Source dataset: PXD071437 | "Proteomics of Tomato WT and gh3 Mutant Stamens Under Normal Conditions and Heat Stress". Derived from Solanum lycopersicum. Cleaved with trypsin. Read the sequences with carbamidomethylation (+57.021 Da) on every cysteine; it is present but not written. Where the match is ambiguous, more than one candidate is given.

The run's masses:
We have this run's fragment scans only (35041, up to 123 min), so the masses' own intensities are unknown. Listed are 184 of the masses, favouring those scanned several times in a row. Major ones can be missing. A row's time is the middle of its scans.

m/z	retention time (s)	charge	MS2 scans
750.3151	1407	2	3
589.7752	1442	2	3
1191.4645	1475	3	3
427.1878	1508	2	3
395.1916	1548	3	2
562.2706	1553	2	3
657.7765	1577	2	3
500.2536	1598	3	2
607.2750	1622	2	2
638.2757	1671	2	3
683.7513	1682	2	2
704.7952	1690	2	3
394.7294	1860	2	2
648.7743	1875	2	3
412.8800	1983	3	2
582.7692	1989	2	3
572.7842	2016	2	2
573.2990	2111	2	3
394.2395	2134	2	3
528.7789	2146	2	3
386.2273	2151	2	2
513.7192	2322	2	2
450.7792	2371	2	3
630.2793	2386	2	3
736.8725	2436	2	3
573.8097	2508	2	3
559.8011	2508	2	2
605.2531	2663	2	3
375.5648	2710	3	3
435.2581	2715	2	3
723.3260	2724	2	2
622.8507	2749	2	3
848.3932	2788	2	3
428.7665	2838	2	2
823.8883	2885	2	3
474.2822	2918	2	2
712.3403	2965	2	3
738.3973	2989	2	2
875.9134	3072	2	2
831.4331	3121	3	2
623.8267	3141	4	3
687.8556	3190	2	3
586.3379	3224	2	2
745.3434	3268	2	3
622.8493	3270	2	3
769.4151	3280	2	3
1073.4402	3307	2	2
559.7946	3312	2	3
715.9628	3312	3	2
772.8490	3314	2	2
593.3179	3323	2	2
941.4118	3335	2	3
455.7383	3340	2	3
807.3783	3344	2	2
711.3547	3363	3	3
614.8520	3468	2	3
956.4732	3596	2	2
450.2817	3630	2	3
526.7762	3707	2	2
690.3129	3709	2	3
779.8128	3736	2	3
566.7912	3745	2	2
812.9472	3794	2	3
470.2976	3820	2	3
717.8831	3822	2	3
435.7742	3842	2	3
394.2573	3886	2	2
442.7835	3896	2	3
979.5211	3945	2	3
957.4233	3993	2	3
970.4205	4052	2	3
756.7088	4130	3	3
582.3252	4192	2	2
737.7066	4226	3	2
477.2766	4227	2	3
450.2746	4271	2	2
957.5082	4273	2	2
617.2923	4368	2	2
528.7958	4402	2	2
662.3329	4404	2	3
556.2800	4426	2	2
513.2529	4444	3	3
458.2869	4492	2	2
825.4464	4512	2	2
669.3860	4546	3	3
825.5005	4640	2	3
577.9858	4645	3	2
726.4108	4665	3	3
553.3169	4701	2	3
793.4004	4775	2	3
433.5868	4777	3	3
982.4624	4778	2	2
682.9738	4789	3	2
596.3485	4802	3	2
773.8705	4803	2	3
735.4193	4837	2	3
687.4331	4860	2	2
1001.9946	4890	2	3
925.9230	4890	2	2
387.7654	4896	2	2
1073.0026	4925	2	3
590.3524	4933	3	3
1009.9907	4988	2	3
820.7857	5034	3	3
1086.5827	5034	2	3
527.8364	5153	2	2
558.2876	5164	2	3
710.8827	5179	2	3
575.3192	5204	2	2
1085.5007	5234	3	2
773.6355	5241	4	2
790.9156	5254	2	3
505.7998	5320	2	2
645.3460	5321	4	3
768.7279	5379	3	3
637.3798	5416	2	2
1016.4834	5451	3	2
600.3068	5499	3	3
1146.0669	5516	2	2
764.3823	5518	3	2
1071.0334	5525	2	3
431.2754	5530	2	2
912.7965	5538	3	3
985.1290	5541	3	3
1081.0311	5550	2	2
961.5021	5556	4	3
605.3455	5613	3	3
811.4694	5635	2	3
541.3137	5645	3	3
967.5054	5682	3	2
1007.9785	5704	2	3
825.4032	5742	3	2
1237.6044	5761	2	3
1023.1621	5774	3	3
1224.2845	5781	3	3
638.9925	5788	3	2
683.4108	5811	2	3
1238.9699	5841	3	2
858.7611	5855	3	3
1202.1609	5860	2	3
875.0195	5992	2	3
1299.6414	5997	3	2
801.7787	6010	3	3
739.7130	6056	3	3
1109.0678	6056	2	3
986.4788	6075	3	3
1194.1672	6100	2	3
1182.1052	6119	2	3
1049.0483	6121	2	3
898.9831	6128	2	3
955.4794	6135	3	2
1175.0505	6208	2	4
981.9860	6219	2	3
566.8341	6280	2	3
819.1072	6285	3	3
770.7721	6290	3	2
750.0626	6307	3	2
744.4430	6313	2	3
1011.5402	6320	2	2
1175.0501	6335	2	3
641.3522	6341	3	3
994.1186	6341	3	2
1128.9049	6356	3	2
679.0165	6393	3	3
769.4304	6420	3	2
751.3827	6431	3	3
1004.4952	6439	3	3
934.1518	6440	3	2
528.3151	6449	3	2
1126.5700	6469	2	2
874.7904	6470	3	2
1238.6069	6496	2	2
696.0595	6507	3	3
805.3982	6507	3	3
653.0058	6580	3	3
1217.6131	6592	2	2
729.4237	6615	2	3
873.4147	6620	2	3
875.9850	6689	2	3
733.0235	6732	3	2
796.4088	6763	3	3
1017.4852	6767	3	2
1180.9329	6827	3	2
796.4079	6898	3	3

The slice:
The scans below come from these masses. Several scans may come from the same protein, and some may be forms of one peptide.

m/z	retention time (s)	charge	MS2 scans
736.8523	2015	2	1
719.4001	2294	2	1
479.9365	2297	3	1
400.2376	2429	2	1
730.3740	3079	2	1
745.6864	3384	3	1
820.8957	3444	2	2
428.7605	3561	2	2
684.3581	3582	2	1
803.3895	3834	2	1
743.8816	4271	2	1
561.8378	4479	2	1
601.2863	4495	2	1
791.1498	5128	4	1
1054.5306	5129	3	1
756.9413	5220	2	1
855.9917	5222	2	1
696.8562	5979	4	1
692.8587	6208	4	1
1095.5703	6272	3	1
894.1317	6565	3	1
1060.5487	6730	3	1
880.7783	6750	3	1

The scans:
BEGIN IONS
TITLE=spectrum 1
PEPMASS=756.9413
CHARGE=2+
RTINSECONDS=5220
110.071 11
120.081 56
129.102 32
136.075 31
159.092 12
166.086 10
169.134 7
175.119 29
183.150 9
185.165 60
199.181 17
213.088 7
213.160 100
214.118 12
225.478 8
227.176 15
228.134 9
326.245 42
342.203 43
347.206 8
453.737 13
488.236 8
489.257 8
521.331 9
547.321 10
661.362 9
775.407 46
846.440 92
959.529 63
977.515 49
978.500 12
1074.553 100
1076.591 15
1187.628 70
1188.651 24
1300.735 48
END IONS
Peak assignments: 175.12 [y1 +R], 347.21 [y3 +TA], 547.32 [y5 +SI], 661.36 [y6 +N], 775.41 [y7 +N], 846.44 [y8 +A], 959.53 [y9 +L], 1074.55 [y10 +D], 1300.74 [y12 +LL], 213.16 [b2 +LV], 326.25 [b3 +L], 185.17 [a2], 199.18 [internal-LL-CO], 227.18 [internal-LL], 342.20 [internal-LLD]
Leading candidate: LVLLDLANNSITAR
How sure: 0.99
Next best: none close
From: Chloroplast envelope protein 1 (LOC101265540, A0A3Q7H536)

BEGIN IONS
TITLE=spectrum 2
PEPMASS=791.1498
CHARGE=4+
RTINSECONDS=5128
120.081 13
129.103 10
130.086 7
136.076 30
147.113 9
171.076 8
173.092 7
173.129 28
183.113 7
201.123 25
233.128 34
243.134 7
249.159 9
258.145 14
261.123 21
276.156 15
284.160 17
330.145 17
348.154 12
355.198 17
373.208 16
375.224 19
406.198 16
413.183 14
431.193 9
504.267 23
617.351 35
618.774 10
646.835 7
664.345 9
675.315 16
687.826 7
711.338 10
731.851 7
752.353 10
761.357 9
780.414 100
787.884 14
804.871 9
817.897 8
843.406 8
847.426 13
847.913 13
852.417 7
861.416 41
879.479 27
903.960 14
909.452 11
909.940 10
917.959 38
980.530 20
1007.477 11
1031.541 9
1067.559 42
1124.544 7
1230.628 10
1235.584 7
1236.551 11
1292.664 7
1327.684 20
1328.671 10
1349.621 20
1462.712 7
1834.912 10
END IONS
Peak assignments: 147.11 [y1 +K], 276.16 [y2 +E], 375.22 [y3 +V], 504.27 [y4 +E], 617.35 [y5 +L], 780.41 [y6 +Y], 879.48 [y7 +V], 980.53 [y8 +T], 1067.56 [y9 +S], 1230.63 [y10 +Y], 1327.68 [y11 +P], 664.35 [y11²⁺], 201.12 [b2 +LS], 373.21 [b4 +TA], 787.88 [b15²⁺], 861.42 [b16²⁺ +F], 1834.91 [b17 +L], 917.96 [b17²⁺], 129.10 [y1-H2O], 130.09 [y1-NH3], 258.15 [y2-H2O], 183.11 [b2-H2O], 284.16 [b3-H2O], 355.20 [b4-H2O], 852.42 [b16-H2O²⁺], 909.45 [b17-NH3²⁺], 173.13 [a2], 173.09 [internal-TA], 233.13 [internal-PY-CO], 243.13 [internal-LE], 261.12 [internal-PY], 330.15 [internal-PYS-H2O], 348.15 [internal-PYS], 406.20 [internal-YLE], 711.34 [internal-PYSTVY], 120.08 [imm. F], 136.08 [imm. Y]
Leading candidate: LSTAINDLANAHHSEFLPYSTVYLEVEK
How sure: 0.99
Next best: none close
From: Uncharacterized protein (A0A3Q7FGU8)

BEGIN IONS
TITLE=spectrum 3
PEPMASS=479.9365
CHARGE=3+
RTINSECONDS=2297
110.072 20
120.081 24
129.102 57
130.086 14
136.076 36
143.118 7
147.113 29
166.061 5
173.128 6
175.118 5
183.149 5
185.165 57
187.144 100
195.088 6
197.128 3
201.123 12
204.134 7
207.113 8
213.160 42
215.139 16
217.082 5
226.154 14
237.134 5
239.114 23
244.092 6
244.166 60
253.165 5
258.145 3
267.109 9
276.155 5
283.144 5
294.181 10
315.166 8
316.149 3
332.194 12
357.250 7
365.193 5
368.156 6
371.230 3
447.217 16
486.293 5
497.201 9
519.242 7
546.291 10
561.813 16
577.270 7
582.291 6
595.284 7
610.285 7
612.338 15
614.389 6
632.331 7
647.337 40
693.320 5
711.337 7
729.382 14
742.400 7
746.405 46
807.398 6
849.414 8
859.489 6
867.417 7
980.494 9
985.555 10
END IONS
Peak assignments: 147.11 [y1 +K], 244.17 [y2 +P], 357.25 [y3 +I], 486.29 [y4 +E], 614.39 [y5 +K], 985.56 [y8 +EEI], 561.81 [y9²⁺ +H], 612.34 [y10²⁺ +T], 215.14 [b2 +TL], 582.29 [b5 +THE], 711.34 [b6 +E], 129.10 [y1-H2O], 130.09 [y1-NH3], 226.15 [y2-H2O], 197.13 [b2-H2O], 693.32 [b6-H2O], 187.14 [a2], 368.16 [internal-THE], 371.23 [internal-EIK], 497.20 [internal-THEE], 110.07 [imm. H]
Leading candidate: TLTHEEIKEIPK
How sure: 0.99
Next best: none close
From: Uncharacterized protein (A0A3Q7FGU8)
Probable second peptide in the scan: IQHESIPLNEEK (3+, m/z 479.58): 276.16 [y2], 519.24 [y4], 595.28 [b5], 632.33 [y5], 729.38 [y6]

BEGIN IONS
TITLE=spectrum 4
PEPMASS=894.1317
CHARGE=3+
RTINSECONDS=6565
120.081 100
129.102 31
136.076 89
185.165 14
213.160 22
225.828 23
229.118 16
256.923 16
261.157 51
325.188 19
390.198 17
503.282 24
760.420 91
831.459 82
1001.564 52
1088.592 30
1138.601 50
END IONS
Peak assignments: 261.16 [y2 +NK], 390.20 [y3 +E], 503.28 [y4 +L], 760.42 [y7 +GSL], 831.46 [y8 +A], 1001.56 [y10 +GL], 1088.59 [y11 +S], 213.16 [b2 +VL], 1138.60 [b10], 129.10 [y1-H2O], 185.17 [a2], 229.12 [internal-ID], 120.08 [imm. F], 136.08 [imm. Y]
Leading candidate: VLELNNNLIDYSGFSGLAGSLLENK
How sure: 0.90
Next best: none close
From: Chloroplast envelope protein 1 (LOC101265540, A0A3Q7H536)

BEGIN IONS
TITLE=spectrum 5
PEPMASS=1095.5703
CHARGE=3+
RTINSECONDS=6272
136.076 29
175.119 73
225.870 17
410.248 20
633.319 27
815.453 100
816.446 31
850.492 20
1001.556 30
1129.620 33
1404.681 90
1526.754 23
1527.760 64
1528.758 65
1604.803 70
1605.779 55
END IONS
Peak assignments: 175.12 [y1 +R], 815.45 [y7], 1001.56 [y9 +SV], 1129.62 [y11 +GA], 1404.68 [y13 +CD], 1604.80 [y15 +TV], 633.32 [b6], 136.08 [imm. Y]
Leading candidate: IAVDAYVAPNVVLAGQVTVCDGASVWNGAVLR
How sure: 0.60
Next best: none close
From: Uncharacterized protein (A0A3Q7FGU8), if the peptide is right

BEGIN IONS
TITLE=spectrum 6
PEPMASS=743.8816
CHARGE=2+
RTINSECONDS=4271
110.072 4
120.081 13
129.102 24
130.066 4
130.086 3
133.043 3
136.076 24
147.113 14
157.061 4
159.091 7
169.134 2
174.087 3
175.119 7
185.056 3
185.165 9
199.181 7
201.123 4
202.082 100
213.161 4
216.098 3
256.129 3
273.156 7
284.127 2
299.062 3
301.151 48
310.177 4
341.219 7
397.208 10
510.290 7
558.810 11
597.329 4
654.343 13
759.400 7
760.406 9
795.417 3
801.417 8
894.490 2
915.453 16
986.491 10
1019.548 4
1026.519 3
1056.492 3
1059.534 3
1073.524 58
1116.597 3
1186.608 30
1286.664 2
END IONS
Peak assignments: 147.11 [y1 +K], 310.18 [y2 +Y], 397.21 [y3 +S], 510.29 [y4 +L], 597.33 [y5 +S], 654.34 [y6 +G], 801.42 [y7 +F], 915.45 [y8 +N], 986.49 [y9 +A], 1073.52 [y10 +S], 1186.61 [y11 +L], 202.08 [b2 +SN], 301.15 [b3 +V], 129.10 [y1-H2O], 130.09 [y1-NH3], 1056.49 [y10-NH3], 185.06 [b2-NH3], 284.13 [b3-NH3], 174.09 [a2], 273.16 [a3], 185.17 [internal-VL-CO], 201.12 [internal-LS], 213.16 [internal-VL], 120.08 [imm. F], 136.08 [imm. Y]
Leading candidate: SNVLSANFGSLSYK
How sure: 0.99
Next best: none close
From: DC1 domain-containing protein (A0A3Q7ENI9)

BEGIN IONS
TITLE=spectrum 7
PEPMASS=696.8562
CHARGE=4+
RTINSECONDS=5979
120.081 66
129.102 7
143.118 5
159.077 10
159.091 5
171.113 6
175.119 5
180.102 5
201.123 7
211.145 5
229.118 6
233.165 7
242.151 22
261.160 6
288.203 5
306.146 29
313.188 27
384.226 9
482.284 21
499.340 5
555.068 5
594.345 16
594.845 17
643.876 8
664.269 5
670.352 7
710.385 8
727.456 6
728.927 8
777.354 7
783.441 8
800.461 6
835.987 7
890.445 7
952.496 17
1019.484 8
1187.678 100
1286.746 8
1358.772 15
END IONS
Peak assignments: 175.12 [y1 +R], 288.20 [y2 +L], 482.28 [y4 +GH], 952.50 [y8], 670.35 [b6], 783.44 [b7 +L], 120.08 [imm. F]
Leading candidate: KANLDQLTNNIIM[Oxidation]EFANQEVGHLR
How sure: 0.90
Next best: none close
From: DC1 domain-containing protein (A0A3Q7ENI9)

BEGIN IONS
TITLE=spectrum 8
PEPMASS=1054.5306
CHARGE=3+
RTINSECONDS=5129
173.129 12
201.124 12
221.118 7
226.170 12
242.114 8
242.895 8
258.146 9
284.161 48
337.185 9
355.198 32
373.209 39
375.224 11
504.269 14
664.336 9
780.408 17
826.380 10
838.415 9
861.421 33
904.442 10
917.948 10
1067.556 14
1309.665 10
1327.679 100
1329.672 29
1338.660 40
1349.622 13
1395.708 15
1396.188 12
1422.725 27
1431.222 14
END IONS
Same neutral mass as scan 2, in a different charge state and at about the same time. The peaks in common include that scan's b16²⁺, b17²⁺, y3, y4, y6, y9, y11 and y11²⁺.
Peak assignments: 375.22 [y3 +VEK], 504.27 [y4 +E], 780.41 [y6 +YL], 1067.56 [y9 +STV], 1327.68 [y11 +PY], 664.34 [y11²⁺], 1338.66 [y23²⁺], 201.12 [b2 +LS], 373.21 [b4 +TA], 861.42 [b16²⁺], 917.95 [b17²⁺ +L], 1329.67 [b24²⁺], 258.15 [y2-H2O], 1309.67 [y11-H2O], 1422.73 [y12-H2O], 284.16 [b3-H2O], 355.20 [b4-H2O], 173.13 [a2]
Leading candidate: LSTAINDLANAHHSEFLPYSTVYLEVEK
How sure: 0.90
Next best: none close
From: Uncharacterized protein (A0A3Q7FGU8)

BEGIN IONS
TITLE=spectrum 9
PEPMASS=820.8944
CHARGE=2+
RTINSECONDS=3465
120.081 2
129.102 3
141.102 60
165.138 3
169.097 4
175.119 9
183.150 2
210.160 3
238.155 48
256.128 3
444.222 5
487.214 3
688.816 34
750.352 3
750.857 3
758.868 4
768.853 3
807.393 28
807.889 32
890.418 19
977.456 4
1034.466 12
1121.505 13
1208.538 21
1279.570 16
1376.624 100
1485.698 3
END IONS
Peak assignments: 175.12 [y1 +R], 807.39 [b7]
Leading candidate: KRCTSSSNSVIDMR
How sure: 0.60
Next best: none close
From: Cytochrome P450 71A4 (A0A3Q7FRV8), if the peptide is right

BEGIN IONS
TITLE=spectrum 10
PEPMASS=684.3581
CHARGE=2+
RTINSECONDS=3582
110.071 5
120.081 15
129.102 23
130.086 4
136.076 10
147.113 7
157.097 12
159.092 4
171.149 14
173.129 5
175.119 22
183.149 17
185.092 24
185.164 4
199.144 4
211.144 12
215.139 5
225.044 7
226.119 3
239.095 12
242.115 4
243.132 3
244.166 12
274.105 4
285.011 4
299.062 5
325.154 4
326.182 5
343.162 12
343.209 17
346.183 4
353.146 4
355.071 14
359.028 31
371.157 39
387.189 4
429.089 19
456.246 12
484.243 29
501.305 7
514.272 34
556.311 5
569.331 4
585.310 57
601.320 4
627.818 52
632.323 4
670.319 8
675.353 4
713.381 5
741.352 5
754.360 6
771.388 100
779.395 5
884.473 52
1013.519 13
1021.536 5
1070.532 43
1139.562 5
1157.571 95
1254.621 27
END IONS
Peak assignments: 175.12 [y1 +R], 343.21 [y3 +PA], 514.27 [y5 +GN], 585.31 [y6 +A], 771.39 [y7 +W], 884.47 [y8 +L], 1013.52 [y9 +E], 1070.53 [y10 +G], 1157.57 [y11 +S], 1254.62 [y12 +P], 627.82 [y12²⁺], 211.14 [b2 +IP], 484.24 [b5 +SGE], 326.18 [y3-NH3], 754.36 [y7-NH3], 1139.56 [y11-H2O], 183.15 [a2], 456.25 [a5], 675.35 [prec-H2O²⁺], 157.10 [internal-PS-CO], 185.09 [internal-PS], 215.14 [internal-EL-CO], 242.12 [internal-PSG], 243.13 [internal-EL], 274.11 [internal-SGE], 371.16 [internal-PSGE], 387.19 [internal-SGEL], 670.32 [internal-PSGELW], 159.09 [imm. W]
Leading candidate: IPSGELWAGNPAR
How sure: 0.99
Next best: none close
From: Uncharacterized protein (A0A3Q7FGU8)

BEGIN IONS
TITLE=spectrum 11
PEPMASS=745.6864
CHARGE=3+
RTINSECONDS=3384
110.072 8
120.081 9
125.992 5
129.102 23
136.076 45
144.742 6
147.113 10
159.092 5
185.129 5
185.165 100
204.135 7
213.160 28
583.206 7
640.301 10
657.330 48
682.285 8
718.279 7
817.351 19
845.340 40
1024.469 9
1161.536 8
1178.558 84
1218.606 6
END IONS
Peak assignments: 147.11 [y1 +K], 204.14 [y2 +G], 657.33 [y7], 1178.56 [y12], 213.16 [b2 +IV], 129.10 [y1-H2O], 640.30 [y7-NH3], 1161.54 [y12-NH3], 185.17 [a2], 110.07 [imm. H], 120.08 [imm. F], 136.08 [imm. Y]
Leading candidate: IVYGSGDEHVPGGFYPNGANGK
How sure: 0.90
Next best: none close
From: DC1 domain-containing protein (A0A3Q7ENI9)

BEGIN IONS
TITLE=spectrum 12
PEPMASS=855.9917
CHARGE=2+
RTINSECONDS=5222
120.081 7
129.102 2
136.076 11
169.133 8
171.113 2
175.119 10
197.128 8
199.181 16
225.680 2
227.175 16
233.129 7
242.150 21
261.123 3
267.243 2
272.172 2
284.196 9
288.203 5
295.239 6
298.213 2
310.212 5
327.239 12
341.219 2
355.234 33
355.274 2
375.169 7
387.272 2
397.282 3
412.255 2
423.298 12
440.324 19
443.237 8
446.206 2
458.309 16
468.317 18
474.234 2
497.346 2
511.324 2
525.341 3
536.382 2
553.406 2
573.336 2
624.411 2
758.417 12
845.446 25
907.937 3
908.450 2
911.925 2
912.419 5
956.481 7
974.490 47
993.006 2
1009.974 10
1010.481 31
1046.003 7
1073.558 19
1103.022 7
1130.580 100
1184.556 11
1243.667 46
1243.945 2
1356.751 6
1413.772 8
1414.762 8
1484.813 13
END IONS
Peak assignments: 175.12 [y1 +R], 288.20 [y2 +I], 387.27 [y3 +V], 458.31 [y4 +A], 573.34 [y5 +D], 758.42 [y7 +GQ], 845.45 [y8 +S], 974.49 [y9 +E], 1073.56 [y10 +V], 1130.58 [y11 +G], 1243.67 [y12 +L], 1356.75 [y13 +L], 1413.77 [y14 +G], 1484.81 [y15 +A], 227.18 [b2 +LL], 298.21 [b3 +A], 355.23 [b4 +G], 468.32 [b5 +L], 956.48 [y9-H2O], 199.18 [a2], 327.24 [a4], 440.32 [a5], 171.11 [internal-GL], 242.15 [internal-LAG], 284.20 [internal-GLL], 341.22 [internal-GLLG]
Leading candidate: LLAGLLGVESGQDAVIR
How sure: 0.99
Next best: none close
From: DC1 domain-containing protein (A0A3Q7ENI9)

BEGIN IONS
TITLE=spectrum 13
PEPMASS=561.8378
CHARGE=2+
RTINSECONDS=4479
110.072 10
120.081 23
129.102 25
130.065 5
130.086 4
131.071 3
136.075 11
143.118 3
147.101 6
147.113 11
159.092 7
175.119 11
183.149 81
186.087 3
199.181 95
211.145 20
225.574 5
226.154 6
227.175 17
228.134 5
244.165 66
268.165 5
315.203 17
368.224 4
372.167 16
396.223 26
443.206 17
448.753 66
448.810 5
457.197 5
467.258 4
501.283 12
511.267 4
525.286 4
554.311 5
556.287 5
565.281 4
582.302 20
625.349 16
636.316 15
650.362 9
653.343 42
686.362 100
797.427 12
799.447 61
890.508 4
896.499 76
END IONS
Peak assignments: 147.11 [y1 +K], 244.17 [y2 +P], 315.20 [y3 +A], 501.28 [y4 +W], 686.36 [y6 +GQ], 799.45 [y7 +L], 896.50 [y8 +P], 448.75 [y8²⁺], 227.18 [b2 +II], 129.10 [y1-H2O], 130.09 [y1-NH3], 226.15 [y2-H2O], 199.18 [a2], 183.15 [internal-IP-CO], 186.09 [internal-GQ], 211.15 [internal-IP], 268.17 [internal-PLG], 372.17 [internal-GQW], 396.22 [internal-PLGQ], 443.21 [internal-GQWA], 582.30 [internal-PLGQW], 653.34 [internal-PLGQWA], 159.09 [imm. W]
Leading candidate: IIPLGQWAPK
How sure: 0.99
Next best: none close
From: Uncharacterized protein (A0A3Q7FGU8)

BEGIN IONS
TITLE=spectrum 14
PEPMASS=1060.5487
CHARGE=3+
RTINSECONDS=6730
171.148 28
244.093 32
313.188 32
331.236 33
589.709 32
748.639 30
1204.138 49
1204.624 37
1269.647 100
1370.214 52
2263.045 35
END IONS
Peak assignments: 331.24 [y3 +ALK], 1204.14 [y22²⁺], 1269.65 [y23²⁺ +M], 313.19 [b3 +VVN], 171.15 [a2], 244.09 [internal-NE]
Leading candidate: VVNESLMTLNLGFNEIRDEGAFSIAQALK
How sure: 0.60
Next best: none close
From: Chloroplast envelope protein 1 (LOC101265540, A0A3Q7H536), if the peptide is right

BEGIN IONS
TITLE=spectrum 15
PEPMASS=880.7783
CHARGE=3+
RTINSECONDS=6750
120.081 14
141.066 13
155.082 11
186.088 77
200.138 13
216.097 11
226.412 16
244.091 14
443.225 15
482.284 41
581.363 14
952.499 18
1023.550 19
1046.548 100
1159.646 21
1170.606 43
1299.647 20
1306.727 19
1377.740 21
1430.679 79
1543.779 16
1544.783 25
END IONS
Peak assignments: 482.28 [y4], 581.36 [y5 +V], 952.50 [y8 +NQE], 1023.55 [y9 +A], 1170.61 [y10 +F], 1299.65 [y11 +E], 1430.68 [y12 +M], 1543.78 [y13 +I], 186.09 [b2 +AN], 216.10 [internal-TN], 244.09 [internal-DQ], 443.23 [internal-LTNN], 120.08 [imm. F], 1544.78 [y13 iso1]
Leading candidate: ANLDQLTNNIIMEFANQEVGHLR
How sure: 0.90
Next best: none close
From: DC1 domain-containing protein (A0A3Q7ENI9)

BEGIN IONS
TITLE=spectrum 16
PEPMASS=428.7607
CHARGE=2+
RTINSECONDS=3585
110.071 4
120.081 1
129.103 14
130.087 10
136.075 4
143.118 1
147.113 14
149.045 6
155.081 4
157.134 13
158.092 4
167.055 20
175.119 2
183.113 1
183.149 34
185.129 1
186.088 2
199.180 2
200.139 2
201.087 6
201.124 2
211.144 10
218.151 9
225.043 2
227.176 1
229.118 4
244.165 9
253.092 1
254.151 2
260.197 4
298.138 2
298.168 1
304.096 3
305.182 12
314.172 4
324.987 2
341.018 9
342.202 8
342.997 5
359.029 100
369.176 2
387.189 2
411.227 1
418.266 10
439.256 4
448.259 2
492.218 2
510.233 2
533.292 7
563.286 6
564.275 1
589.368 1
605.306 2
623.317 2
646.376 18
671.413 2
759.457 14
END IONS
Peak assignments: 147.11 [y1 +K], 218.15 [y2 +A], 305.18 [y3 +S], 418.27 [y4 +L], 533.29 [y5 +D], 646.38 [y6 +L], 759.46 [y7 +L], 211.14 [b2 +PL], 439.26 [b4 +LD], 129.10 [y1-H2O], 130.09 [y1-NH3], 200.14 [y2-H2O], 201.12 [y2-NH3], 183.15 [a2], 342.20 [internal-LLD], 387.19 [internal-DLSA]
Leading candidate: PLLDLSAK
How sure: 0.99
Next best: none close
From: DC1 domain-containing protein (A0A3Q7ENI9)

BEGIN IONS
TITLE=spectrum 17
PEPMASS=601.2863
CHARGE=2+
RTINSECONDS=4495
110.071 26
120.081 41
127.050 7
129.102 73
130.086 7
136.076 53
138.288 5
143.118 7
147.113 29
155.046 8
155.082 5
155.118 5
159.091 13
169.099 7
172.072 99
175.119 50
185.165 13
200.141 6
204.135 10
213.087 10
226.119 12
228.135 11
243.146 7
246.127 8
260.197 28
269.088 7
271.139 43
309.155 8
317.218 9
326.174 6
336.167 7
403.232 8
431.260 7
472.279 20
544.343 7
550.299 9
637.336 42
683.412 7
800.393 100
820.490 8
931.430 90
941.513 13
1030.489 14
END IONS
Peak assignments: 175.12 [y1 +R], 403.23 [y3 +LD], 550.30 [y4 +F], 637.34 [y5 +S], 800.39 [y6 +Y], 931.43 [y7 +M], 1030.49 [y8 +V], 172.07 [b2 +GN], 271.14 [b3 +V], 155.05 [b2-NH3], 243.15 [a3], 120.08 [imm. F], 136.08 [imm. Y]
Leading candidate: GNVMYSFLDR
How sure: 0.99
Next best: none close
From: Large ribosomal subunit protein uL5c (LOC101250331, A0A3Q7HY56)

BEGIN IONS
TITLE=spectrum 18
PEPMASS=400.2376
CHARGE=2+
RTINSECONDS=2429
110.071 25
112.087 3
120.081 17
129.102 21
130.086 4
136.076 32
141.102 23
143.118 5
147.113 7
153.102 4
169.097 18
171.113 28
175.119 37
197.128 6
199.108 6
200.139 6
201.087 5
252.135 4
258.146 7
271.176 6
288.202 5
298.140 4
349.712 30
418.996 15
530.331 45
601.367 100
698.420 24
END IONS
Peak assignments: 175.12 [y1 +R], 288.20 [y2 +L], 530.33 [y4 +EI], 601.37 [y5 +A], 698.42 [y6 +P], 349.71 [y6²⁺], 199.11 [b2 +TP], 271.18 [y2-NH3], 252.14 [b3-H2O], 171.11 [a2], 141.10 [internal-PA-CO], 169.10 [internal-PA], 201.09 [internal-AE], 298.14 [internal-PAE], 112.09 [imm. R-NH3]
Leading candidate: TPAEILR
How sure: 0.65
Next best: TPAELLR, probability 0.30
These differ only by I and L, which have the same mass.
From: DC1 domain-containing protein (A0A3Q7ENI9)

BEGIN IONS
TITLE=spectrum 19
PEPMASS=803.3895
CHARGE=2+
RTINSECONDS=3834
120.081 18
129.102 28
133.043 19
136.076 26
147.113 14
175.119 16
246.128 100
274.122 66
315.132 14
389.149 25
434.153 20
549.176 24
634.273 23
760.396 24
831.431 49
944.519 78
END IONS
Peak assignments: 147.11 [y1 +K], 760.40 [y7], 831.43 [y8 +A], 944.52 [y9 +L], 274.12 [b2 +CL], 434.15 [b3 +C], 549.18 [b4 +D], 129.10 [y1-H2O], 133.04 [a1], 246.13 [a2], 389.15 [internal-LCD]
Leading candidate: CLCDILANNSGIQK
How sure: 0.99
Next best: none close
From: Chloroplast envelope protein 1 (LOC101265540, A0A3Q7H536)

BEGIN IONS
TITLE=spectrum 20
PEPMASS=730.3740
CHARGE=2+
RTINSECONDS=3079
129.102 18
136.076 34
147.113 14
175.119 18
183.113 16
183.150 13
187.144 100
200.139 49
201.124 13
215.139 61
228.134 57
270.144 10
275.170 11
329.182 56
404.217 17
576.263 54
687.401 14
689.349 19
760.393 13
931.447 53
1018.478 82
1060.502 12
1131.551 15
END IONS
Peak assignments: 147.11 [y1 +K], 275.17 [y3 +GA], 404.22 [y4 +E], 576.26 [y6 +GD], 689.35 [y7 +I], 760.39 [y8 +A], 931.45 [y10 +GN], 1018.48 [y11 +S], 1131.55 [y12 +L], 215.14 [b2 +TL], 329.18 [b3 +N], 129.10 [y1-H2O], 200.14 [y2-H2O], 201.12 [y2-NH3], 187.14 [a2], 228.13 [internal-LN]
Leading candidate: TLNLSGNAIGDEGAK
How sure: 0.99
Next best: none close
From: Chloroplast envelope protein 1 (LOC101265540, A0A3Q7H536)

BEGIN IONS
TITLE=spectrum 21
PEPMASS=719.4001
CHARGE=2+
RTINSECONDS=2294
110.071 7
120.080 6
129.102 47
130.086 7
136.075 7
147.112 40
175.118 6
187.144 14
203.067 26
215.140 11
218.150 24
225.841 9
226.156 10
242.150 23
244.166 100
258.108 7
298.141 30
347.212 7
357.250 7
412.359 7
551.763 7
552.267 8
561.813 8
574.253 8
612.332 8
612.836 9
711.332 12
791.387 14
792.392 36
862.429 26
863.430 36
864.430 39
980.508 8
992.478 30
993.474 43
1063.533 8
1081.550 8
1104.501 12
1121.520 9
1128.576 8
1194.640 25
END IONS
Same neutral mass as scan 3, in a different charge state and at about the same time. Recurring here: that scan's b2, b6, y1, y2, y3, y9²⁺ and y10²⁺.
Peak assignments: 147.11 [y1 +K], 244.17 [y2 +P], 357.25 [y3 +I], 561.81 [y9²⁺], 612.33 [y10²⁺ +T], 215.14 [b2 +TL], 711.33 [b6], 1081.55 [b9 +IKE], 1194.64 [b10 +I], 129.10 [y1-H2O], 130.09 [y1-NH3], 226.16 [y2-H2O], 1063.53 [b9-H2O], 187.14 [a2], 110.07 [imm. H], 612.84 [y10²⁺ iso1]
Leading candidate: TLTHEEIKEIPK
How sure: 0.99
Next best: none close
From: Uncharacterized protein (A0A3Q7FGU8)

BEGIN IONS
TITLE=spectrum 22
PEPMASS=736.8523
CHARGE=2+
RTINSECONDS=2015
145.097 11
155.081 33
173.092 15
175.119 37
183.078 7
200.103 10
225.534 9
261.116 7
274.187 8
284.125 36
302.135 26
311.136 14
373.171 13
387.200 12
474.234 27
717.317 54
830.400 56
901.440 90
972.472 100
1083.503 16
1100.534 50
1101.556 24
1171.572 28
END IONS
Peak assignments: 175.12 [y1 +R], 387.20 [y3 +PD], 474.23 [y4 +S], 717.32 [y6 +NE], 830.40 [y7 +I], 901.44 [y8 +A], 972.47 [y9 +A], 1100.53 [y10 +Q], 1171.57 [y11 +A], 173.09 [b2 +AT], 302.14 [b3 +E], 373.17 [b4 +A], 1083.50 [y10-NH3], 155.08 [b2-H2O], 284.13 [b3-H2O], 145.10 [a2], 200.10 [internal-AQ]
Leading candidate: ATEAQAAINESPDR
How sure: 0.99
Next best: none close
From: Uncharacterized protein (A0A3Q7FGU8)

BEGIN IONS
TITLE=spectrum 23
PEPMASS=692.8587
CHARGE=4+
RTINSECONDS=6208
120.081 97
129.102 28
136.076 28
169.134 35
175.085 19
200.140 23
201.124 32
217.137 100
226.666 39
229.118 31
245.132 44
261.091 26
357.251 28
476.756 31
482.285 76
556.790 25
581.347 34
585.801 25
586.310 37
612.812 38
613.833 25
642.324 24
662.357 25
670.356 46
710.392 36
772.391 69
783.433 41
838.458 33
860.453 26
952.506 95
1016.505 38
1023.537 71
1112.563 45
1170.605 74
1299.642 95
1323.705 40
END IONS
Compared with scan 7, the neutral mass is about 15.99 Da lighter. Recurring here: that scan's b6, b7, y4 and y8.
Peak assignments: 482.29 [y4], 581.35 [y5 +V], 710.39 [y6 +E], 838.46 [y7 +Q], 952.51 [y8 +N], 476.76 [y8²⁺], 1023.54 [y9 +A], 1170.61 [y10 +F], 585.80 [y10²⁺], 1299.64 [y11 +E], 772.39 [y13²⁺ +IM], 200.14 [b2 +KA], 670.36 [b6], 783.43 [b7 +L], 1112.56 [b10 +TNN], 556.79 [b10²⁺], 201.12 [internal-LD-CO], 217.14 [internal-IM-CO], 229.12 [internal-LD], 245.13 [internal-IM], 261.09 [internal-ME], 120.08 [imm. F]
Leading candidate: KANLDQLTNNIIMEFANQEVGHLR
How sure: 0.99
Next best: none close
From: DC1 domain-containing protein (A0A3Q7ENI9)

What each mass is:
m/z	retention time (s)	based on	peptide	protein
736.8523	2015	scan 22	ATEAQAAINESPDR	Uncharacterized protein (A0A3Q7FGU8)
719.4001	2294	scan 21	TLTHEEIKEIPK	Uncharacterized protein (A0A3Q7FGU8)
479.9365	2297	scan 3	TLTHEEIKEIPK	Uncharacterized protein (A0A3Q7FGU8)
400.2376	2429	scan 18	TPAEILR (I or L uncertain)	DC1 domain-containing protein (A0A3Q7ENI9)
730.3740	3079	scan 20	TLNLSGNAIGDEGAK	Chloroplast envelope protein 1 (A0A3Q7H536)
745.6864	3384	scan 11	IVYGSGDEHVPGGFYPNGANGK	DC1 domain-containing protein (A0A3Q7ENI9)
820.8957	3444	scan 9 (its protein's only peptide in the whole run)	KRCTSSSNSVIDMR (uncertain)	Cytochrome P450 71A4 (A0A3Q7FRV8), if the peptide is right (rests on one peptide)
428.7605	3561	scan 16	PLLDLSAK	DC1 domain-containing protein (A0A3Q7ENI9)
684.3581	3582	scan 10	IPSGELWAGNPAR	Uncharacterized protein (A0A3Q7FGU8)
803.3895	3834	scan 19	CLCDILANNSGIQK	Chloroplast envelope protein 1 (A0A3Q7H536)
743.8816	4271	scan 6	SNVLSANFGSLSYK	DC1 domain-containing protein (A0A3Q7ENI9)
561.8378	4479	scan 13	IIPLGQWAPK	Uncharacterized protein (A0A3Q7FGU8)
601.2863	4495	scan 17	GNVMYSFLDR	Large ribosomal subunit protein uL5c (A0A3Q7HY56)
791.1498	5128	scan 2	LSTAINDLANAHHSEFLPYSTVYLEVEK	Uncharacterized protein (A0A3Q7FGU8)
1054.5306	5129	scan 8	LSTAINDLANAHHSEFLPYSTVYLEVEK	Uncharacterized protein (A0A3Q7FGU8)
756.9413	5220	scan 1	LVLLDLANNSITAR	Chloroplast envelope protein 1 (A0A3Q7H536)
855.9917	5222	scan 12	LLAGLLGVESGQDAVIR	DC1 domain-containing protein (A0A3Q7ENI9)
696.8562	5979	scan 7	KANLDQLTNNIIM[Oxidation]EFANQEVGHLR	DC1 domain-containing protein (A0A3Q7ENI9)
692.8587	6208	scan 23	KANLDQLTNNIIMEFANQEVGHLR	DC1 domain-containing protein (A0A3Q7ENI9)
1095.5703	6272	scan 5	IAVDAYVAPNVVLAGQVTVCDGASVWNGAVLR (uncertain)	Uncharacterized protein (A0A3Q7FGU8), if the peptide is right
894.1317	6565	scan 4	VLELNNNLIDYSGFSGLAGSLLENK	Chloroplast envelope protein 1 (A0A3Q7H536)
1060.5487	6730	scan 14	VVNESLMTLNLGFNEIRDEGAFSIAQALK (uncertain)	Chloroplast envelope protein 1 (A0A3Q7H536), if the peptide is right
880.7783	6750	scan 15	ANLDQLTNNIIMEFANQEVGHLR	DC1 domain-containing protein (A0A3Q7ENI9)

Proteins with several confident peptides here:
- Scans 1, 4, 19 and 20: 4 peptides of Chloroplast envelope protein 1 (LOC101265540, A0A3Q7H536). These scans cover residues 235-263, 291-315 and 374-387 of its 610 residues. Scan 14 may belong here too.
- Scans 2, 3, 8, 10, 13, 21 and 22: 5 peptides of Uncharacterized protein (A0A3Q7FGU8). These scans cover residues 251-264, 275-284, 405-417 and 421-460 of its 469 residues. Scan 5 may belong here too.
- Scans 6, 7, 11, 12, 15, 16, 18 and 23: 7 peptides of DC1 domain-containing protein (A0A3Q7ENI9). These scans cover residues 354-377, 389-396, 453-469, 525-538 and 540-568 of its 575 residues.